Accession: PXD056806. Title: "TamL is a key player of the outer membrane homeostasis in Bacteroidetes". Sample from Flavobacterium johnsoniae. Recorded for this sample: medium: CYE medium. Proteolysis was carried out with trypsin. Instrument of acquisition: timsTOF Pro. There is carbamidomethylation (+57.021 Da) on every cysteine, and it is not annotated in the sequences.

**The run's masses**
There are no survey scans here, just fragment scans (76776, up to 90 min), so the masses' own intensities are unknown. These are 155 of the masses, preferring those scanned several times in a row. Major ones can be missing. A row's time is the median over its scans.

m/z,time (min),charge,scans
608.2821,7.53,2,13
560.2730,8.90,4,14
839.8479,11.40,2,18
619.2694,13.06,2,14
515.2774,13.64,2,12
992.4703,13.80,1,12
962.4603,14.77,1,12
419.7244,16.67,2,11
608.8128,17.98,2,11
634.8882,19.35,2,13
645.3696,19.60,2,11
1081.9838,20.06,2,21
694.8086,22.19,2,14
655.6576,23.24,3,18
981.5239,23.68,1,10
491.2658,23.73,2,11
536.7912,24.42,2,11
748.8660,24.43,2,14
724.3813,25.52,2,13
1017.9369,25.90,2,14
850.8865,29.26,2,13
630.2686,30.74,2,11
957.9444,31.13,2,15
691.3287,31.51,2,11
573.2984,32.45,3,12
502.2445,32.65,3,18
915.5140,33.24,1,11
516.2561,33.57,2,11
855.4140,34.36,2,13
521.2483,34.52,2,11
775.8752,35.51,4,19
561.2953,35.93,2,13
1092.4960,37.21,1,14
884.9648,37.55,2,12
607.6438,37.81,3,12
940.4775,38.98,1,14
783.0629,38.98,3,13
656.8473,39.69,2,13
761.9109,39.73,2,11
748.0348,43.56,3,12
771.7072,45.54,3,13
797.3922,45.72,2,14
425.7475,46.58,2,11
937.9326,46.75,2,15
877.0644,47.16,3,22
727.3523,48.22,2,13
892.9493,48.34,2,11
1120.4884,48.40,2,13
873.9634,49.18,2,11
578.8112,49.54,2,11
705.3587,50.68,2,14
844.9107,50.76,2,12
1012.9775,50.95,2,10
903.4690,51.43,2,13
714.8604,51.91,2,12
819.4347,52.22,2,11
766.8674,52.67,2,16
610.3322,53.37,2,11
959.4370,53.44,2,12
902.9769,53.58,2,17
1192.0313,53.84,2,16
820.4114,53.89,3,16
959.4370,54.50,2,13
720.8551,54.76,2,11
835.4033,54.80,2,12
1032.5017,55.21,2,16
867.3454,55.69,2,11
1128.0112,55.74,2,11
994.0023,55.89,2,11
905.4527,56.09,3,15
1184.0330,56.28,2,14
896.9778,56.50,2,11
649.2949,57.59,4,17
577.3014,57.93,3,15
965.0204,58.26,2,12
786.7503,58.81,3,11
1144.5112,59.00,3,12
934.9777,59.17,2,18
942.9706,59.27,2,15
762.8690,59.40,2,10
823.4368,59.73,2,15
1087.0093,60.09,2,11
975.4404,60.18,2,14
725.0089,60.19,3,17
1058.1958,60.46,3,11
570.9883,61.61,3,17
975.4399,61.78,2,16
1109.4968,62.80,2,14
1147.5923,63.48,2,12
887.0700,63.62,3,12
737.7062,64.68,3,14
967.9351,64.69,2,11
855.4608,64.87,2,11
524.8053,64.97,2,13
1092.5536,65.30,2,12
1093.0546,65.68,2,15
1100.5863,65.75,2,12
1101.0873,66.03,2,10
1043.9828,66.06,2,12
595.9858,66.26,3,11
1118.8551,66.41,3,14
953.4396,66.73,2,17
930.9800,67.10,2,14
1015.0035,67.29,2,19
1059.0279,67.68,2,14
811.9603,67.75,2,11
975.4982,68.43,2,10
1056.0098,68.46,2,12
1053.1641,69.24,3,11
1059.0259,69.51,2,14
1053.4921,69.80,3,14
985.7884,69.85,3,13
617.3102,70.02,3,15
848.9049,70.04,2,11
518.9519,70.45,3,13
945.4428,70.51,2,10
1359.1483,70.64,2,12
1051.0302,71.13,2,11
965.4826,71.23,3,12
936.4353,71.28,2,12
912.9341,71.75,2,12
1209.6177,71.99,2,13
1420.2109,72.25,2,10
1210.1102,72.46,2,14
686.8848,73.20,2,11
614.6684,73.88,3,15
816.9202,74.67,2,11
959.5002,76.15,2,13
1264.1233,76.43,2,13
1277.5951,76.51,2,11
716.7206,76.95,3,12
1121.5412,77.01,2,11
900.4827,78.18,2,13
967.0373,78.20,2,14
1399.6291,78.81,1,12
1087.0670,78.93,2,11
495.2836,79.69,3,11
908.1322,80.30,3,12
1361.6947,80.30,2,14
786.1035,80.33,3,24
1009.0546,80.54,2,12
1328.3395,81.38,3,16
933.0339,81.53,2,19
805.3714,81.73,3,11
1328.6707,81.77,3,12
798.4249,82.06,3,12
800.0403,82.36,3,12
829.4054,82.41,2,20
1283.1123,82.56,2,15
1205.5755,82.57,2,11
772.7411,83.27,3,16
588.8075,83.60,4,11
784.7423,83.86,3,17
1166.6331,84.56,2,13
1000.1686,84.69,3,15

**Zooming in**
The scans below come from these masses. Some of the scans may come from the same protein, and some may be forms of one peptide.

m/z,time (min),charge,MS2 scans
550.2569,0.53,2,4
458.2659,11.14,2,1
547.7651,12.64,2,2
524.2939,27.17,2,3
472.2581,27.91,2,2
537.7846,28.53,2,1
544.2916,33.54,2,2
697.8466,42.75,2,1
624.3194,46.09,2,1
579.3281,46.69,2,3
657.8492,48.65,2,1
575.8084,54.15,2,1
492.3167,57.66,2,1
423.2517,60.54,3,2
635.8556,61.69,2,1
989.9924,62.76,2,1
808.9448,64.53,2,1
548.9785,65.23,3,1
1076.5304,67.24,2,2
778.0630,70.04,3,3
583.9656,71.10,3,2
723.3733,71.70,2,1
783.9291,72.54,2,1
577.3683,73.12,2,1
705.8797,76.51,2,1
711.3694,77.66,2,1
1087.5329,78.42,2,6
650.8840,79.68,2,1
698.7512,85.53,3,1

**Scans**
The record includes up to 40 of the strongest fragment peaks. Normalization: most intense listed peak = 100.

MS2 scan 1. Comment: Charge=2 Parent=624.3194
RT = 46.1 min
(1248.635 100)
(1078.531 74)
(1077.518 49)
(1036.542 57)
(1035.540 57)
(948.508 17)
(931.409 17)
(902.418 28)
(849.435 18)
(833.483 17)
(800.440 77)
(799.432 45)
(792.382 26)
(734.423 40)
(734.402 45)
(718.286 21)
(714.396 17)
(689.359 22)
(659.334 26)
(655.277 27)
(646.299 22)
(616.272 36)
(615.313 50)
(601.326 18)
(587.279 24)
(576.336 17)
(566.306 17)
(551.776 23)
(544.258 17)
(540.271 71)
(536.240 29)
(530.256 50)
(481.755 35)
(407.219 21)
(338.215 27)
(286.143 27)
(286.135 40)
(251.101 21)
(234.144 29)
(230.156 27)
Candidate peptides: {"GIDYSHLDLSK": "very high, 99%"}
What each peak is: {"y2+": 234.14, "b3+": 286.14, "y8++": 481.76, "y9-H2O++": 530.26, "b5+": 536.24, "p-H2O++": 615.31, "b6-H2O+": 655.28, "y7+": 799.43, "y9+": 1077.52}

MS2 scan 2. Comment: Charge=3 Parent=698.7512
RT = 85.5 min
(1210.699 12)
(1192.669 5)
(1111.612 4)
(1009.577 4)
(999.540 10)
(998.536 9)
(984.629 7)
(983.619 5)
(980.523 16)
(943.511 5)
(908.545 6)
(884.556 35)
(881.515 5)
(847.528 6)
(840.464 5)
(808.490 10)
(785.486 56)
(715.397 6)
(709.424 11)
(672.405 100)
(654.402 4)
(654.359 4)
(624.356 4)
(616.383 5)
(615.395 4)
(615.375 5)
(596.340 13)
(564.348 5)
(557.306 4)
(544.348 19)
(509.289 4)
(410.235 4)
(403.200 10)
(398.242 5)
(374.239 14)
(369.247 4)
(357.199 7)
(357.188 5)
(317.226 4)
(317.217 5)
Candidate peptides: {"MGTIPTLVGAGLVVIGAGLGLGK": "high, 90%"}
What each peak is: {"y3+": 317.22, "internal GLVV": 369.25, "y4+": 374.24, "b4+": 403.20, "y6+": 544.35, "y7+": 615.38, "y8+": 672.41, "y9+": 785.49, "y10+": 884.56, "b11-H2O+": 980.52, "y11+": 983.62, "b11+": 998.54, "b11+ isotope": 999.54, "b12+": 1111.61, "b13-H2O+": 1192.67, "b13+": 1210.70}

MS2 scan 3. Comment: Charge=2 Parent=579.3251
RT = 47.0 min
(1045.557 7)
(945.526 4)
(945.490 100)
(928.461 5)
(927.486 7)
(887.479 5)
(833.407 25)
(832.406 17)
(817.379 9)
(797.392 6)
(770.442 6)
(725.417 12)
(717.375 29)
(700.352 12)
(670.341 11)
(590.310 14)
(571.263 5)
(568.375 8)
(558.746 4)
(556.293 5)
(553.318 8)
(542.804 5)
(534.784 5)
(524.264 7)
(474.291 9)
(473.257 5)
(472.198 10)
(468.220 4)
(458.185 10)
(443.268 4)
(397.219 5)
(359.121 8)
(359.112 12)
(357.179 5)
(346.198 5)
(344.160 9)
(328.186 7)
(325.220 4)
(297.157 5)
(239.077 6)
Candidate peptides: {"LVLDQDVVEK": "high, 90%"}
What each peak is: {"internal VLD": 328.19, "internal LDQ": 357.18, "internal DQD": 359.12, "internal DQDV": 458.19, "y8++": 473.26, "y4+": 474.29, "y6-NH3+": 700.35, "y6+": 717.38, "y7+": 832.41, "y8-H2O+": 927.49, "y8-NH3+": 928.46, "y8+": 945.49}

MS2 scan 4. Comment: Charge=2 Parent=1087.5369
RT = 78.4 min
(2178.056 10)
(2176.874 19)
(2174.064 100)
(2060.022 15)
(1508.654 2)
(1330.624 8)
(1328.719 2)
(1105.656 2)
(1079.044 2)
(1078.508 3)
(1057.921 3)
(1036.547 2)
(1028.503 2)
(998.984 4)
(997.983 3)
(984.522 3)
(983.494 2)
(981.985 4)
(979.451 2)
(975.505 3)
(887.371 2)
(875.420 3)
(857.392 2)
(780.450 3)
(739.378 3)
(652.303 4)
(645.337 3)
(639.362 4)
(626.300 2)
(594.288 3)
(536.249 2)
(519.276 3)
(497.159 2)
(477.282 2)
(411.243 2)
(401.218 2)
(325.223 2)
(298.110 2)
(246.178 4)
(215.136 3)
Candidate peptides: {"NPPIMILDEATSALDTESEK": "low, 60%"}
What each peak is: {"b5-NH3+": 536.25, "y9+": 979.45, "y18++": 981.99, "p-H2O++": 1078.51, "y19+": 2060.02, "p+": 2174.06}

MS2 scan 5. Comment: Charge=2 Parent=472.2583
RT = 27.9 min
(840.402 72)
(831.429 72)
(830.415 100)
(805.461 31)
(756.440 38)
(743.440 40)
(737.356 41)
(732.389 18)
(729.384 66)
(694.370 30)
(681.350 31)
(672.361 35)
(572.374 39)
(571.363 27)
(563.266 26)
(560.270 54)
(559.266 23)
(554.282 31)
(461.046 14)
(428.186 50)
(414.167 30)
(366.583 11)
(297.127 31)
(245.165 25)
Candidate peptides: {"ITGLPDAEK": "very high, 99%"}
What each peak is: {"y5+": 559.27, "y6+": 672.36, "y7+": 729.38, "y8+": 830.42}

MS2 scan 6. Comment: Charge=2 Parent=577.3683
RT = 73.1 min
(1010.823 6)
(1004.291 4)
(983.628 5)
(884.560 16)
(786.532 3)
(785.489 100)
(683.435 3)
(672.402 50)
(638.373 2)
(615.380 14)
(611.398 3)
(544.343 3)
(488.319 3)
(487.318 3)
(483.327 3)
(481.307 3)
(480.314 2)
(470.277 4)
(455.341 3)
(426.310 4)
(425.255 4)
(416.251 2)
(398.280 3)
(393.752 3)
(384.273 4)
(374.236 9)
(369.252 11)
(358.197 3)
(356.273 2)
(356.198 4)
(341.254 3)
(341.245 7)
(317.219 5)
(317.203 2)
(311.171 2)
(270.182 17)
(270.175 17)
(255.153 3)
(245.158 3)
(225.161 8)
Relative to scan 2, this peptide measures about 940.51 Da lighter. The peaks in common include scan 2's y3+, y4+, y6+, y7+, y8+, y9+, y10+ and y11+. Moved by the same mass: scan 2's b13+ to 270.18 (b3+ here).
Candidate peptides: {"GLVVIGAGLGLGK": "very high, 99%"}
What each peak is: {"b3+": 270.18, "y3+": 317.22, "a4+": 341.25, "b4+": 369.25, "y4+": 374.24, "y5+": 487.32, "y6+": 544.34, "y7+": 615.38, "y8+": 672.40, "y9+": 785.49, "y10+": 884.56, "y11+": 983.63}

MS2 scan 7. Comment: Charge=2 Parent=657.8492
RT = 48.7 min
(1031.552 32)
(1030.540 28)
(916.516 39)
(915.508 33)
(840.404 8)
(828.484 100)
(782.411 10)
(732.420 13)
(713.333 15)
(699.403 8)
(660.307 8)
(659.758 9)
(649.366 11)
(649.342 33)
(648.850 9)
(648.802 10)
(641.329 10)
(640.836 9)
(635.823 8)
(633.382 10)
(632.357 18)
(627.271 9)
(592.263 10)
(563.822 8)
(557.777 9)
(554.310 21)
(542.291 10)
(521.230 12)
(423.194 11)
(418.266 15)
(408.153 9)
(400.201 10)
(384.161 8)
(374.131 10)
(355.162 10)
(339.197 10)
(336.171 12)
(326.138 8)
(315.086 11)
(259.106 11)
Candidate peptides: {"GNLDSPVVDGTLK": "very high, 99%"}
What each peak is: {"y4+": 418.27, "y6+": 632.36, "p-H2O++": 648.85, "p-NH3++": 649.34, "b8+": 782.41, "y8+": 828.48, "y9+": 915.51, "y10+": 1030.54, "y10+ isotope": 1031.55}

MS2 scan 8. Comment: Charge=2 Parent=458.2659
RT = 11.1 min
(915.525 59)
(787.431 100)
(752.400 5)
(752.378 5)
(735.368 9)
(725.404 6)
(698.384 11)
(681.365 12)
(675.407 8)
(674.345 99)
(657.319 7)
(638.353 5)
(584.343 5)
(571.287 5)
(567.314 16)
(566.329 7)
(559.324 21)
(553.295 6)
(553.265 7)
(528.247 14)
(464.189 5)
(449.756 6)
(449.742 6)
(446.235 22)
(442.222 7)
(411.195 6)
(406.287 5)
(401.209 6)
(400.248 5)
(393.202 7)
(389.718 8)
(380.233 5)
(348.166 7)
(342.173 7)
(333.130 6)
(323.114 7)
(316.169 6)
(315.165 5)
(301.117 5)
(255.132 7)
Candidate peptides: {"KLDLNNAK": "very high, 99%"}
What each peak is: {"y3-NH3+": 315.17, "y4+": 446.24, "p-NH3++": 449.76, "y5+": 559.32, "b5-H2O+": 566.33, "b5-NH3+": 567.31, "b5+": 584.34, "y6-NH3+": 657.32, "y6+": 674.35, "b6-NH3+": 681.37, "b6+": 698.38, "b7-NH3+": 752.40, "y7+": 787.43, "p+": 915.53}

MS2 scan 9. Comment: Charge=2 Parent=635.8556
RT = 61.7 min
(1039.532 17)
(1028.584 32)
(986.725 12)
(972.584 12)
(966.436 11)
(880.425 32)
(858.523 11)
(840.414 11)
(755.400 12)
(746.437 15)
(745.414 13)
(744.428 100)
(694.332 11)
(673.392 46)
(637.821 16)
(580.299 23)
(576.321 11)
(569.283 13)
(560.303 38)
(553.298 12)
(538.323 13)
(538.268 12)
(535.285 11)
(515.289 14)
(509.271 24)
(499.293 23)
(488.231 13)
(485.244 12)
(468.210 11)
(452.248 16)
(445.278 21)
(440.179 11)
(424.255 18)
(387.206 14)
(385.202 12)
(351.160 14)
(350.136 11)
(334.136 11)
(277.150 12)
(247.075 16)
Candidate peptides: {"ELGNLAIDANLK": "high, 90%"}
What each peak is: {"y4+": 445.28, "b5-H2O+": 509.27, "y5+": 560.30, "y6+": 673.39, "y7+": 744.43, "y10+": 1028.58}

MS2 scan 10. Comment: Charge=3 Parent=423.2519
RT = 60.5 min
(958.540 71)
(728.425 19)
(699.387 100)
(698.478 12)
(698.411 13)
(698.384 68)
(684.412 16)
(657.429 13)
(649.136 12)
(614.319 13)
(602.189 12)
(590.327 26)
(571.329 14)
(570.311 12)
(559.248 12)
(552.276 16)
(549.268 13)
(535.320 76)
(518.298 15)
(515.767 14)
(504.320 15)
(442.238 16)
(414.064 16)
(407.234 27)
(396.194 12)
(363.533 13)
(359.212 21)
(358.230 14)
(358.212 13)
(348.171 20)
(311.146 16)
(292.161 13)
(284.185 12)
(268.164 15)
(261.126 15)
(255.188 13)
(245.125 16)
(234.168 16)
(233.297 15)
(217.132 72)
Candidate peptides: {"IVPFIYPYKK": "high, 90%"}
What each peak is: {"y4++": 268.16, "internal PFI": 358.21, "y4-NH3+": 518.30, "y4+": 535.32, "y5+": 698.38, "y7+": 958.54}

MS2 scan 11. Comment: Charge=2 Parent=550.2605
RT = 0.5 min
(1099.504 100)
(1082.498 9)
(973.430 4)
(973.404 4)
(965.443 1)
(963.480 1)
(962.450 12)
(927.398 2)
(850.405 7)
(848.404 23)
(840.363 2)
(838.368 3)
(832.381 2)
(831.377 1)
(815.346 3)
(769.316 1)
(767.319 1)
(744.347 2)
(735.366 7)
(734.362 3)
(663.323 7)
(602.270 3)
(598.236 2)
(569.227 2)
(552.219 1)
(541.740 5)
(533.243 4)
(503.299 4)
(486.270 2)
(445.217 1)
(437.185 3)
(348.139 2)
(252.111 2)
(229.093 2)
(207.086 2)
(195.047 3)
Candidate peptides: {"HNNACGLASR": "very high, 99%"}
What each peak is: {"b2+": 252.11, "b3-H2O+": 348.14, "b4+": 437.19, "y5-NH3+": 486.27, "y5+": 503.30, "p-NH3++": 541.74, "y6+": 663.32, "y7+": 734.36, "b7+": 767.32, "y8-NH3+": 831.38, "b8+": 838.37, "y8+": 848.40, "y9+": 962.45, "p+": 1099.50}

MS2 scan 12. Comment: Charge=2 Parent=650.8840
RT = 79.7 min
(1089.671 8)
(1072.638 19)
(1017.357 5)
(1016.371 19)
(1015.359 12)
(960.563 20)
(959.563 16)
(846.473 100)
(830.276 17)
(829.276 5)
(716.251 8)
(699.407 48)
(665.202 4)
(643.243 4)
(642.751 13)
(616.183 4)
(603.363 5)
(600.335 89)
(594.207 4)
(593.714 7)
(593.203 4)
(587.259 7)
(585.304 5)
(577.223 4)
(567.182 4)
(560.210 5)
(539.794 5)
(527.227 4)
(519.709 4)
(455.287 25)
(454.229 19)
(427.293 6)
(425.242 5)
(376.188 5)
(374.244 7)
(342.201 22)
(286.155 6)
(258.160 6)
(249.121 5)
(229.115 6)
Candidate peptides: {"DILLFVPDLQK": "very high, 99%"}
What each peak is: {"b2+": 229.12, "b3+": 342.20, "internal LLF": 374.24, "internal VPDL": 425.24, "a4+": 427.29, "internal PDLQ": 454.23, "b4+": 455.29, "y5+": 600.34, "y6+": 699.41, "y7+": 846.47, "y8+": 959.56, "y9+": 1072.64}

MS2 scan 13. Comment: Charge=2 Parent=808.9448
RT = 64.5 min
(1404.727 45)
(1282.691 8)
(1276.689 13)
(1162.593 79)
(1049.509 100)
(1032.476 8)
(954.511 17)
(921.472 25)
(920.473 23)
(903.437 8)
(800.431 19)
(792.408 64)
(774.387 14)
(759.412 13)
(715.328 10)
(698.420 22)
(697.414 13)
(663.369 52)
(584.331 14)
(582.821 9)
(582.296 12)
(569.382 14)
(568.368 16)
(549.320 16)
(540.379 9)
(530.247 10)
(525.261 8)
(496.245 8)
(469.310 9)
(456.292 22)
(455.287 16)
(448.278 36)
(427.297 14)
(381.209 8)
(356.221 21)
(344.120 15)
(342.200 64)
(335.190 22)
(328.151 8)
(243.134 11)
Candidate peptides: {"VLEILEQENTITSK": "very high, 99%"}
What each peak is: {"internal LE": 243.13, "y3+": 335.19, "b3+": 342.20, "internal LEI": 356.22, "y4+": 448.28, "b4+": 455.29, "y9++": 525.26, "a5+": 540.38, "y5+": 549.32, "b5+": 568.37, "y6+": 663.37, "b6+": 697.41, "y13++": 759.41, "y7-H2O+": 774.39, "y7+": 792.41, "p-NH3++": 800.43, "y8-NH3+": 903.44, "y8+": 920.47, "y8+ isotope": 921.47, "b8+": 954.51, "y9-NH3+": 1032.48, "y9+": 1049.51, "y10+": 1162.59, "b11+": 1282.69, "y12+": 1404.73}

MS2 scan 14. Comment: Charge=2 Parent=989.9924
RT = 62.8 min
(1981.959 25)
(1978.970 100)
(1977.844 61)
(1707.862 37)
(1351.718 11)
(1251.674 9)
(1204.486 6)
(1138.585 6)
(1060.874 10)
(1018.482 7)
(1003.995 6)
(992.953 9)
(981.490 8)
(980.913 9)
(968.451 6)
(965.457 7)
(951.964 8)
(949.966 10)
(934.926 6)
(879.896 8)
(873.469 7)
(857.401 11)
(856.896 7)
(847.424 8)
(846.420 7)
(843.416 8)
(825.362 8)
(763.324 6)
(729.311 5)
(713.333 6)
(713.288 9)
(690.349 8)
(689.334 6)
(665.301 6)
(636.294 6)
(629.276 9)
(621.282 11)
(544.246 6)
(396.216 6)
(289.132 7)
Candidate peptides: {"GDVQNNTLTYALEVQDAK": "high, 90%"}
What each peak is: {"y6+": 689.33, "b7+": 729.31, "b8-NH3+": 825.36, "y8+": 873.47, "p-NH3++": 981.49, "y12+": 1351.72, "y15+": 1707.86, "p+": 1978.97}

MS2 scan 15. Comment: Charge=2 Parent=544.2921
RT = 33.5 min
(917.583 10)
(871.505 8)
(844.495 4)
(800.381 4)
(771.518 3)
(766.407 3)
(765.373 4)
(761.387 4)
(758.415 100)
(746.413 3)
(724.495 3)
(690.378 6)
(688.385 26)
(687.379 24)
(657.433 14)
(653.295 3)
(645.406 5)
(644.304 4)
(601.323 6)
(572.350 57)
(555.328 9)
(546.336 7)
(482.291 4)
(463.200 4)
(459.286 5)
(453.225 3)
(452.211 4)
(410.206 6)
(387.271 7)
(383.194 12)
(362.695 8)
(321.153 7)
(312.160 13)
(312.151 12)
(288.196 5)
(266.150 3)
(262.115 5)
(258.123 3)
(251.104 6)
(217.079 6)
Candidate peptides: {"ESIADGQVLR": "very high, 99%"}
What each peak is: {"b2+": 217.08, "b3-H2O+": 312.15, "b4-H2O+": 383.19, "y3+": 387.27, "y5-NH3+": 555.33, "y5+": 572.35, "y6+": 687.38, "y7+": 758.42, "b8+": 800.38, "y8+": 871.51}

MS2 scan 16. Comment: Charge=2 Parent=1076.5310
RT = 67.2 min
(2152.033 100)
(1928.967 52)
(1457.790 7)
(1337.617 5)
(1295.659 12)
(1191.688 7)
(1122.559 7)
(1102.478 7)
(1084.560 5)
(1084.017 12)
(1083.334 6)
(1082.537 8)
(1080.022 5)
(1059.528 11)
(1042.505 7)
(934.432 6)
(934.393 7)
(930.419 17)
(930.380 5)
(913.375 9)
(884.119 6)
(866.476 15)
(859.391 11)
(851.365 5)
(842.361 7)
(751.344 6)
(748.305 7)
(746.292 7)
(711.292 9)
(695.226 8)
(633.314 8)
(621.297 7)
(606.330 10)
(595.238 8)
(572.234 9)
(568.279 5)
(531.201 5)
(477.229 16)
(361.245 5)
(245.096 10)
Candidate peptides: {"ANEESTNIAGDVALDYQLTK": "high, 90%"}
What each peak is: {"y3+": 361.25, "b5+": 531.20, "b7+": 746.29, "b8-NH3+": 842.36, "b8+": 859.39, "b9-NH3+": 913.38, "b9+": 930.42, "b11+": 1102.48, "p+": 2152.03}

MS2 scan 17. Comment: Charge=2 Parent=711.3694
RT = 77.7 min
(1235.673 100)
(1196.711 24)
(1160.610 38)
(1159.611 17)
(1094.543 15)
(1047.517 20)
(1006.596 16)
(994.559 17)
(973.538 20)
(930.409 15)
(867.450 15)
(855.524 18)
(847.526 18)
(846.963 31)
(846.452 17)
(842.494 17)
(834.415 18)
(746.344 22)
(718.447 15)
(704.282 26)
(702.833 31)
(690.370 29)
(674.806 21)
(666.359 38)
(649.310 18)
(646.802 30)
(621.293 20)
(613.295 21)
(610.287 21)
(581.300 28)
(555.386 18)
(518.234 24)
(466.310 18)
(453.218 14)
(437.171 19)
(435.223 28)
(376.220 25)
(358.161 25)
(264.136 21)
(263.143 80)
Candidate peptides: {"ADPGSFELTKLPF": "moderate, 70%"}
What each peak is: {"y2+": 263.14, "y3+": 376.22, "b7+": 704.28, "y6+": 718.45, "y8+": 994.56, "b11+": 1159.61, "y11+": 1235.67}

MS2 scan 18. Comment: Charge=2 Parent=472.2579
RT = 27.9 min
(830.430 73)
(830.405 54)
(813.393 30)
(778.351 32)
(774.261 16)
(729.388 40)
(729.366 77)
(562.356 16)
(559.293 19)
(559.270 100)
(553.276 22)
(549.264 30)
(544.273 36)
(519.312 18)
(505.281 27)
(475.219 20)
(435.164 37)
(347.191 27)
The same precursor as scan 5 and at about the same time. Recurring here: scan 5's y5+, y7+ and y8+.
Candidate peptides: {"ITGLPDAEK": "very high, 99%"}
What each peak is: {"y3+": 347.19, "y5+": 559.27, "y7+": 729.39, "y8-NH3+": 813.39, "y8+": 830.43}

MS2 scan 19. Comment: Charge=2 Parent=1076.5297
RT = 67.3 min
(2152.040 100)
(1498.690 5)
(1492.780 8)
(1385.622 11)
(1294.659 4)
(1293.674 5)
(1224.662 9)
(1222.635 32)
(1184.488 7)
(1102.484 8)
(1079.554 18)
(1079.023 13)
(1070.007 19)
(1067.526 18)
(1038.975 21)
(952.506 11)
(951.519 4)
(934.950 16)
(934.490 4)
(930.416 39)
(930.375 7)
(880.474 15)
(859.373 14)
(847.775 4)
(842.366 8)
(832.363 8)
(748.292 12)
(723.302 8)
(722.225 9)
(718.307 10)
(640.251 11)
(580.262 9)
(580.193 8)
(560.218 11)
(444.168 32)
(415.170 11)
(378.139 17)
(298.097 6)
The same precursor as scan 16 and at about the same time. Recurring here: that scan's b8+, b9+ and b11+.
Candidate peptides: {"ANEESTNIAGDVALDYQLTK": "high, 90%"}
What each peak is: {"b4+": 444.17, "b8-NH3+": 842.37, "b8+": 859.37, "y7+": 880.47, "b9+": 930.42, "y8-NH3+": 934.49, "y8+": 951.52, "p-H2O++": 1067.53, "b11+": 1102.48, "b12-NH3+": 1184.49, "y11+": 1222.64, "y12+": 1293.67, "p+": 2152.04}

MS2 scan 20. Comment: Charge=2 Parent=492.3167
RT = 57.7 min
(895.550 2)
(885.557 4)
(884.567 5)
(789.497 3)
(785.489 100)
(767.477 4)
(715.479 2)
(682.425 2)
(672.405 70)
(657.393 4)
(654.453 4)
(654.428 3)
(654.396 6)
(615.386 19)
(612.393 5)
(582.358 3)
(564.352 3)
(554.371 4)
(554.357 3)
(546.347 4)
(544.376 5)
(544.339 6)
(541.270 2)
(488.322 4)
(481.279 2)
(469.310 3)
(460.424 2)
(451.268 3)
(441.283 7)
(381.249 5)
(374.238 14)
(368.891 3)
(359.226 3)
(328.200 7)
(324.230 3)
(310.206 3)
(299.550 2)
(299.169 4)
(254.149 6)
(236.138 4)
Compared with scan 6, this peptide measures about 170.10 Da lighter. The peaks in common include that scan's y4+, y6+, y7+, y8+, y9+ and y10+.
Candidate peptides: {"VVIGAGLGLGK": "very high, 99%"}
What each peak is: {"internal IGAG": 299.17, "y4+": 374.24, "y6+": 544.34, "y7+": 615.39, "y8+": 672.41, "y9+": 785.49, "y10+": 884.57}

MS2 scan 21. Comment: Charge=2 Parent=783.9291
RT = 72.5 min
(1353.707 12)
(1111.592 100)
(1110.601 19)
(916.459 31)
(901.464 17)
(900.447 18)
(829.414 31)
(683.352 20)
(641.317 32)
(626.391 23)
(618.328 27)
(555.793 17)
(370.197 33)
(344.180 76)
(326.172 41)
Candidate peptides: {"TLELPLAFYSEKR": "high, 90%"}
What each peak is: {"b3-H2O+": 326.17, "b3+": 344.18, "y9++": 555.79, "y6+": 829.41, "y7+": 900.45, "y9+": 1110.60}

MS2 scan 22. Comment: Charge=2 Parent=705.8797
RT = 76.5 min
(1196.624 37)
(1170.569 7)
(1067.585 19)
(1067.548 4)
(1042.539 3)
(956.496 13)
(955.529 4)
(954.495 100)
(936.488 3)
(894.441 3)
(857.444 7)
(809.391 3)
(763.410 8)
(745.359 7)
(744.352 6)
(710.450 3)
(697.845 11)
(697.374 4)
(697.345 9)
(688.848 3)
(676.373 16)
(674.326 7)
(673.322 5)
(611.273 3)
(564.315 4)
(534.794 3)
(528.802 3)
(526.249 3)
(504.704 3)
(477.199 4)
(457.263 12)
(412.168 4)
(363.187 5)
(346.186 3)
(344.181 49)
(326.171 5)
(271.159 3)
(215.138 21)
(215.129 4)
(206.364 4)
Against scan 21, the neutral mass is about 156.10 Da lighter. The peaks in common include scan 21's b3+. Moved by the same mass: scan 21's y6+ to 673.32 (y5+ here), y7+ to 744.35 (y6+ here), y9+ to 954.50 (y8+ here).
Candidate peptides: {"TLELPLAFYSEK": "very high, 99%"}
What each peak is: {"b2+": 215.14, "b3-H2O+": 326.17, "b3+": 344.18, "y3+": 363.19, "b4+": 457.26, "y4+": 526.25, "y5+": 673.32, "p-NH3++": 697.37, "y6+": 744.35, "y7+": 857.44, "y8-H2O+": 936.49, "y8+": 954.50, "y9+": 1067.59, "y10+": 1196.62}

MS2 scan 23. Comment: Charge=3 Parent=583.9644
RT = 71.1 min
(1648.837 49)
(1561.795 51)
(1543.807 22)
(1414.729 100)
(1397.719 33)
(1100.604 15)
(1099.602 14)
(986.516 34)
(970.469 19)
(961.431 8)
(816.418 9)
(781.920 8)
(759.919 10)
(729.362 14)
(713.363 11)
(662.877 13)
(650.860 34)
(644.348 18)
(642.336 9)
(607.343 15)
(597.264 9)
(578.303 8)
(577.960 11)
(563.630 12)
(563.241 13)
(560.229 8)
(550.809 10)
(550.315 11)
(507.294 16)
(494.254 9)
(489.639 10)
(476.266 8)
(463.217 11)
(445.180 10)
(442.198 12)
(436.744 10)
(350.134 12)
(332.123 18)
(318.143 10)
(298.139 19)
Candidate peptides: {"TSFDSIIDVQHVNFK": "very high, 99%"}
What each peak is: {"b3-H2O+": 318.14, "internal SFD-H2O": 332.12, "internal SFD": 350.13, "internal FDSI": 463.22, "y4+": 507.29, "p-H2O+++": 577.96, "y5+": 644.35, "y14-NH3++": 816.42, "y8+": 986.52, "y9+": 1099.60, "y9+ isotope": 1100.60, "y12-NH3+": 1397.72, "y12+": 1414.73, "y13-H2O+": 1543.81, "y13+": 1561.80, "y14+": 1648.84}

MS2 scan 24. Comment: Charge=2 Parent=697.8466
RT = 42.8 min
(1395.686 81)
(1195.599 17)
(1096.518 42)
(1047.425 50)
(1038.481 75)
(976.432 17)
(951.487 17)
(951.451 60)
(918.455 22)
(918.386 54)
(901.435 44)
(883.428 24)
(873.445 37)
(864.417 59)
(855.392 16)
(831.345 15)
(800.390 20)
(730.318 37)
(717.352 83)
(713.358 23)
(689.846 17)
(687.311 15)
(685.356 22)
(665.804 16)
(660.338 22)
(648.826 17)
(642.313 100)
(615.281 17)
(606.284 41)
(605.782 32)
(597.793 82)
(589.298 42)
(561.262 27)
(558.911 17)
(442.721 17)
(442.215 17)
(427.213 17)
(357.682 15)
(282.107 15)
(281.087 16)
Candidate peptides: {"VTVGSSFGVEGAER": "very high, 99%"}
What each peak is: {"y5+": 561.26, "y12++": 597.79, "y6-H2O+": 642.31, "y6+": 660.34, "y7+": 717.35, "y8+": 864.42, "y9+": 951.45, "y10+": 1038.48}

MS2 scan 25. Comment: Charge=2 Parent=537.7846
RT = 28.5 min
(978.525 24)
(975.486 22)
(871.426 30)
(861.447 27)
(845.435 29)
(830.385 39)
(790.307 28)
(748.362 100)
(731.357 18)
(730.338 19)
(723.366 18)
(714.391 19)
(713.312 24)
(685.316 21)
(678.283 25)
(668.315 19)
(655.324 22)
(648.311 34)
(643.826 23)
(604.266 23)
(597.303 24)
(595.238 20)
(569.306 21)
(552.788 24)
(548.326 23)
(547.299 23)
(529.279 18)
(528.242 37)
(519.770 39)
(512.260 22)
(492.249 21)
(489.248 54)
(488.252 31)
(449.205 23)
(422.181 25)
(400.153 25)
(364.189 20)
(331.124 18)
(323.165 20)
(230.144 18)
Candidate peptides: {"VNLTHFDTK": "high, 90%"}
What each peak is: {"y8++": 488.25, "y4-H2O+": 492.25, "p-NH3++": 529.28, "b5-H2O+": 547.30, "y6-H2O+": 730.34, "y6+": 748.36, "y7+": 861.45, "y8+": 975.49}

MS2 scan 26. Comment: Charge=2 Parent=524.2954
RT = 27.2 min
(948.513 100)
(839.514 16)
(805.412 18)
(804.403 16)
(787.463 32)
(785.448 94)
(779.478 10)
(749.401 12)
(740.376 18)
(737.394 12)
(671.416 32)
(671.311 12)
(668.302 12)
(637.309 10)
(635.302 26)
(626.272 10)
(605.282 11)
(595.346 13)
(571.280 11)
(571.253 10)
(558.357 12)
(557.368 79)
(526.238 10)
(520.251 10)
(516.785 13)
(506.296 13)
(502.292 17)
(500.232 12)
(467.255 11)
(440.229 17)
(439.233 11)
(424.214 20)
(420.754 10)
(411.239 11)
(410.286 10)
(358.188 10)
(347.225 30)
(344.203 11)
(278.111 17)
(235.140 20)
Candidate peptides: {"VYNNPIVTK": "very high, 99%"}
What each peak is: {"a2+": 235.14, "internal YN": 278.11, "y3+": 347.23, "y5+": 557.37, "b5-NH3+": 571.25, "y6+": 671.42, "y7+": 785.45, "y8+": 948.51}

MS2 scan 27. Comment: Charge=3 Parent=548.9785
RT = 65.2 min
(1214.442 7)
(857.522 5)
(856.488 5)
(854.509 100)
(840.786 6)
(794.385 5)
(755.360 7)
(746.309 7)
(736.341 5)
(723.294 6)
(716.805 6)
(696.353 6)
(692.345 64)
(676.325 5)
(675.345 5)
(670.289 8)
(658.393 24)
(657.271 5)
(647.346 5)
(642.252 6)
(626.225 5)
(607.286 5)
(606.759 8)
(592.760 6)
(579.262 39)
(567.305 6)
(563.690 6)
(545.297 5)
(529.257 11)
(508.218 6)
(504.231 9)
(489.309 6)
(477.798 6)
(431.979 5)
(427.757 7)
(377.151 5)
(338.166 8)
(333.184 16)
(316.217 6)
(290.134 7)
Candidate peptides: {"AHQQNIVPVIDAALR": "high, 90%"}
What each peak is: {"b5++": 290.13, "b6-NH3++": 338.17, "y8++": 427.76, "y5+": 545.30, "b5+": 579.26, "y6+": 658.39, "b6+": 692.35, "y8+": 854.51}

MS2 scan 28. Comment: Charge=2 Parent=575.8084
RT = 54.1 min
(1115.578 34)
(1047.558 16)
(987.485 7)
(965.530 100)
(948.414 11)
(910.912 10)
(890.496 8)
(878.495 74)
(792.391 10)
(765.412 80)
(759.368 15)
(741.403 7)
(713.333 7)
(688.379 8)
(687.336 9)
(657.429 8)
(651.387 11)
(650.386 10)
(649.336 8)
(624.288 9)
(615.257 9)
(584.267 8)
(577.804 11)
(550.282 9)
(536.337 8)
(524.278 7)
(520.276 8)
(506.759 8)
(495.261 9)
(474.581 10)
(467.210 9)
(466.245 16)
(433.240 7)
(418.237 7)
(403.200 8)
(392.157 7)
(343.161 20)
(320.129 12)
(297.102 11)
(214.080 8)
Candidate peptides: {"NASLDNLYLK": "very high, 99%"}
What each peak is: {"internal LDN": 343.16, "y4+": 536.34, "y5+": 650.39, "y6+": 765.41, "y7+": 878.50, "y8+": 965.53}

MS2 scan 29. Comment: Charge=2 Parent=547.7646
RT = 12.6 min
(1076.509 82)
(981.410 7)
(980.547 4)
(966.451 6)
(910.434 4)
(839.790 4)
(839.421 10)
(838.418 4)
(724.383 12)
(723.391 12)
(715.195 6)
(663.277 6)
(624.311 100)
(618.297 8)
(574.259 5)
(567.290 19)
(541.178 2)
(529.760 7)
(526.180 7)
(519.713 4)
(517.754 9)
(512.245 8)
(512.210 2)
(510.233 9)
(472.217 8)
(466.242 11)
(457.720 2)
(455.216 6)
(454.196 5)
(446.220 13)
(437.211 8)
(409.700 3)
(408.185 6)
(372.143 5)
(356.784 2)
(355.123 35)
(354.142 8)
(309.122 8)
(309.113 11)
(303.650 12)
Candidate peptides: {"QGADVGTQYR": "very high, 99%"}
What each peak is: {"y5-H2O++": 303.65, "b4-H2O+": 354.14, "b4-NH3+": 355.12, "y8-H2O++": 446.22, "b5-NH3+": 454.20, "y8++": 455.22, "y3+": 466.24, "b6-H2O+": 510.23, "y4+": 567.29, "y5+": 624.31, "y6+": 723.39, "y7+": 838.42, "y9+": 966.45}

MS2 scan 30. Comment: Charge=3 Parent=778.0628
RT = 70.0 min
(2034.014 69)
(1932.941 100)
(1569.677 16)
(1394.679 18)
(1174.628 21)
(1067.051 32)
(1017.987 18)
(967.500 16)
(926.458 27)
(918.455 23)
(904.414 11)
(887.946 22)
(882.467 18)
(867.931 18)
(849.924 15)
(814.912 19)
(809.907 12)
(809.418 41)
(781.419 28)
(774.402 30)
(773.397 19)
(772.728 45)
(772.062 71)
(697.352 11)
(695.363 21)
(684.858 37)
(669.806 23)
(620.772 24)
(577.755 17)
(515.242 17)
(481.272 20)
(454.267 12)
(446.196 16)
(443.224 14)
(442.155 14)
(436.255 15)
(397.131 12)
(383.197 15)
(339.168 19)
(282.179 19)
Candidate peptides: {"QAVTVTDLDTDKVIQYTYMK": "high, 90%"}
What each peak is: {"b4-NH3+": 383.20, "b13-H2O++": 684.86, "y11++": 695.36, "b7-H2O+": 697.35, "p-H2O+++": 772.06, "y13++": 809.42, "b9-NH3+": 926.46, "y18++": 1067.05, "y17+": 2034.01}

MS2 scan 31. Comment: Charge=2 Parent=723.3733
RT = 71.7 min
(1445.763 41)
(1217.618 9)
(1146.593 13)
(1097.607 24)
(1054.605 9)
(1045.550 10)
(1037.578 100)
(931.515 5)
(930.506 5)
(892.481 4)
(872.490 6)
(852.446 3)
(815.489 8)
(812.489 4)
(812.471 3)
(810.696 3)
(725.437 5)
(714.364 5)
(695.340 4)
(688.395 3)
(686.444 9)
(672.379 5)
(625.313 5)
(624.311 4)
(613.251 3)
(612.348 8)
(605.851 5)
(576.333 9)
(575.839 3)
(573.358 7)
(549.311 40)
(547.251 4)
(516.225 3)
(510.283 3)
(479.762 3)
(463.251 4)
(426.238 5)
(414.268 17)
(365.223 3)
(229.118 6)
Candidate peptides: {"LDATDDEIIEALK": "very high, 99%"}
What each peak is: {"b2+": 229.12, "b5+": 516.23, "y5+": 573.36, "b6-H2O+": 613.25, "y6+": 686.44, "p-H2O++": 714.36, "y7+": 815.49, "y8+": 930.51, "y8+ isotope": 931.52, "y9+": 1045.55, "y10+": 1146.59, "y11+": 1217.62}

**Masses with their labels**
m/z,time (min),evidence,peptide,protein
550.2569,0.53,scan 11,HNNACGLASR,purH
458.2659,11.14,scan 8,KLDLNNAK,Superoxide dismutase (A0A1M5PEC3)
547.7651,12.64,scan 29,QGADVGTQYR,msrA
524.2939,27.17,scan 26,VYNNPIVTK,msrA
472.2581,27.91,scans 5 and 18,ITGLPDAEK,Translocation and assembly module TamB C-terminal domain-containing protein (A5FIP0)
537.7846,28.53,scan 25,VNLTHFDTK,Translocation and assembly module TamB C-terminal domain-containing protein (A5FIP0)
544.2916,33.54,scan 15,ESIADGQVLR,purH
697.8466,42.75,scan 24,VTVGSSFGVEGAER,Translocation and assembly module TamB C-terminal domain-containing protein (A5FIP0)
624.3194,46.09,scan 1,GIDYSHLDLSK,Translocation and assembly module TamB C-terminal domain-containing protein (A5FIP0)
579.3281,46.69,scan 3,LVLDQDVVEK,Translocation and assembly module TamB C-terminal domain-containing protein (A5FIP0)
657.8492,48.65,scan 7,GNLDSPVVDGTLK,Translocation and assembly module TamB C-terminal domain-containing protein (A5FIP0)
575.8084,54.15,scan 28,NASLDNLYLK,Translocation and assembly module TamB C-terminal domain-containing protein (A5FIP0)
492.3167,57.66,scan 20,VVIGAGLGLGK,atpE
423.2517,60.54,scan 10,IVPFIYPYKK,"ATP-binding cassette, subfamily B, MsbA (A0A1M5KJ47)"
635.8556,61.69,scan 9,ELGNLAIDANLK,Translocation and assembly module TamB C-terminal domain-containing protein (A5FIP0)
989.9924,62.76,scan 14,GDVQNNTLTYALEVQDAK,Translocation and assembly module TamB C-terminal domain-containing protein (A5FIP0)
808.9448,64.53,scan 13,VLEILEQENTITSK,"ATP-binding cassette, subfamily B, MsbA (A0A1M5KJ47)"
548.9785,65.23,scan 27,AHQQNIVPVIDAALR,tsaD
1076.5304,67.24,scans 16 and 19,ANEESTNIAGDVALDYQLTK,Translocation and assembly module TamB C-terminal domain-containing protein (A5FIP0)
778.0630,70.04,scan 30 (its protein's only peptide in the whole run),QAVTVTDLDTDKVIQYTYMK,Lipoprotein (A0A1M5M7H3) (rests on one peptide)
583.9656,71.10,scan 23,TSFDSIIDVQHVNFK,"ATP-binding cassette, subfamily B, MsbA (A0A1M5KJ47)"
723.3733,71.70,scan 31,LDATDDEIIEALK,"ATP-binding cassette, subfamily B, MsbA (A0A1M5KJ47)"
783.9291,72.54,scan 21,TLELPLAFYSEKR,"ATP-binding cassette, subfamily B, MsbA (A0A1M5KJ47)"
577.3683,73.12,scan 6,GLVVIGAGLGLGK,atpE
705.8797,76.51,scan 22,TLELPLAFYSEK,"ATP-binding cassette, subfamily B, MsbA (A0A1M5KJ47)"
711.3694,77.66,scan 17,ADPGSFELTKLPF (uncertain),"Superoxide dismutase (A0A1M5PEC3), if the peptide is right"
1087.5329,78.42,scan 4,NPPIMILDEATSALDTESEK (uncertain),"ATP-binding cassette, subfamily B, MsbA (A0A1M5KJ47), if the peptide is right"
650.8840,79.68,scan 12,DILLFVPDLQK,Translocation and assembly module TamB C-terminal domain-containing protein (A5FIP0)
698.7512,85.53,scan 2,MGTIPTLVGAGLVVIGAGLGLGK,atpE

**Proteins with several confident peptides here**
- Scans 1, 3, 5, 7, 9, 12, 14, 16, 18, 19, 24, 25 and 28: 11 peptides of Translocation and assembly module TamB C-terminal domain-containing protein (Fjoh_1899, A5FIP0). These scans cover residues 180-188, 211-220, 349-359, 404-413, 436-447, 455-465, 511-519, 910-927, 1247-1259 and 1579-1612 of its 1699 residues.
- Scans 2, 6 and 20: 3 peptides of ATP synthase subunit c (atpE, A0A1B2TZ51). These scans cover residues 1-23 of its 65 residues.
- Scans 10, 13, 21, 22, 23 and 31: 6 peptides of ATP-binding cassette, subfamily B, MsbA (SAMN05444388_10396, A0A1M5KJ47). These scans cover residues 7-16, 134-146, 345-358, 365-379 and 469-481 of its 609 residues. Scan 4 may belong here too.
- Scans 11 and 15: 2 peptides of Bifunctional purine biosynthesis protein PurH (purH, A0A1M5GMY3). These scans cover residues 213-222 and 279-288 of its 517 residues.
- Scans 26 and 29: 2 peptides of Peptide methionine sulfoxide reductase MsrA (msrA, A5FNB2). These scans cover residues 109-118 and 144-152 of its 201 residues.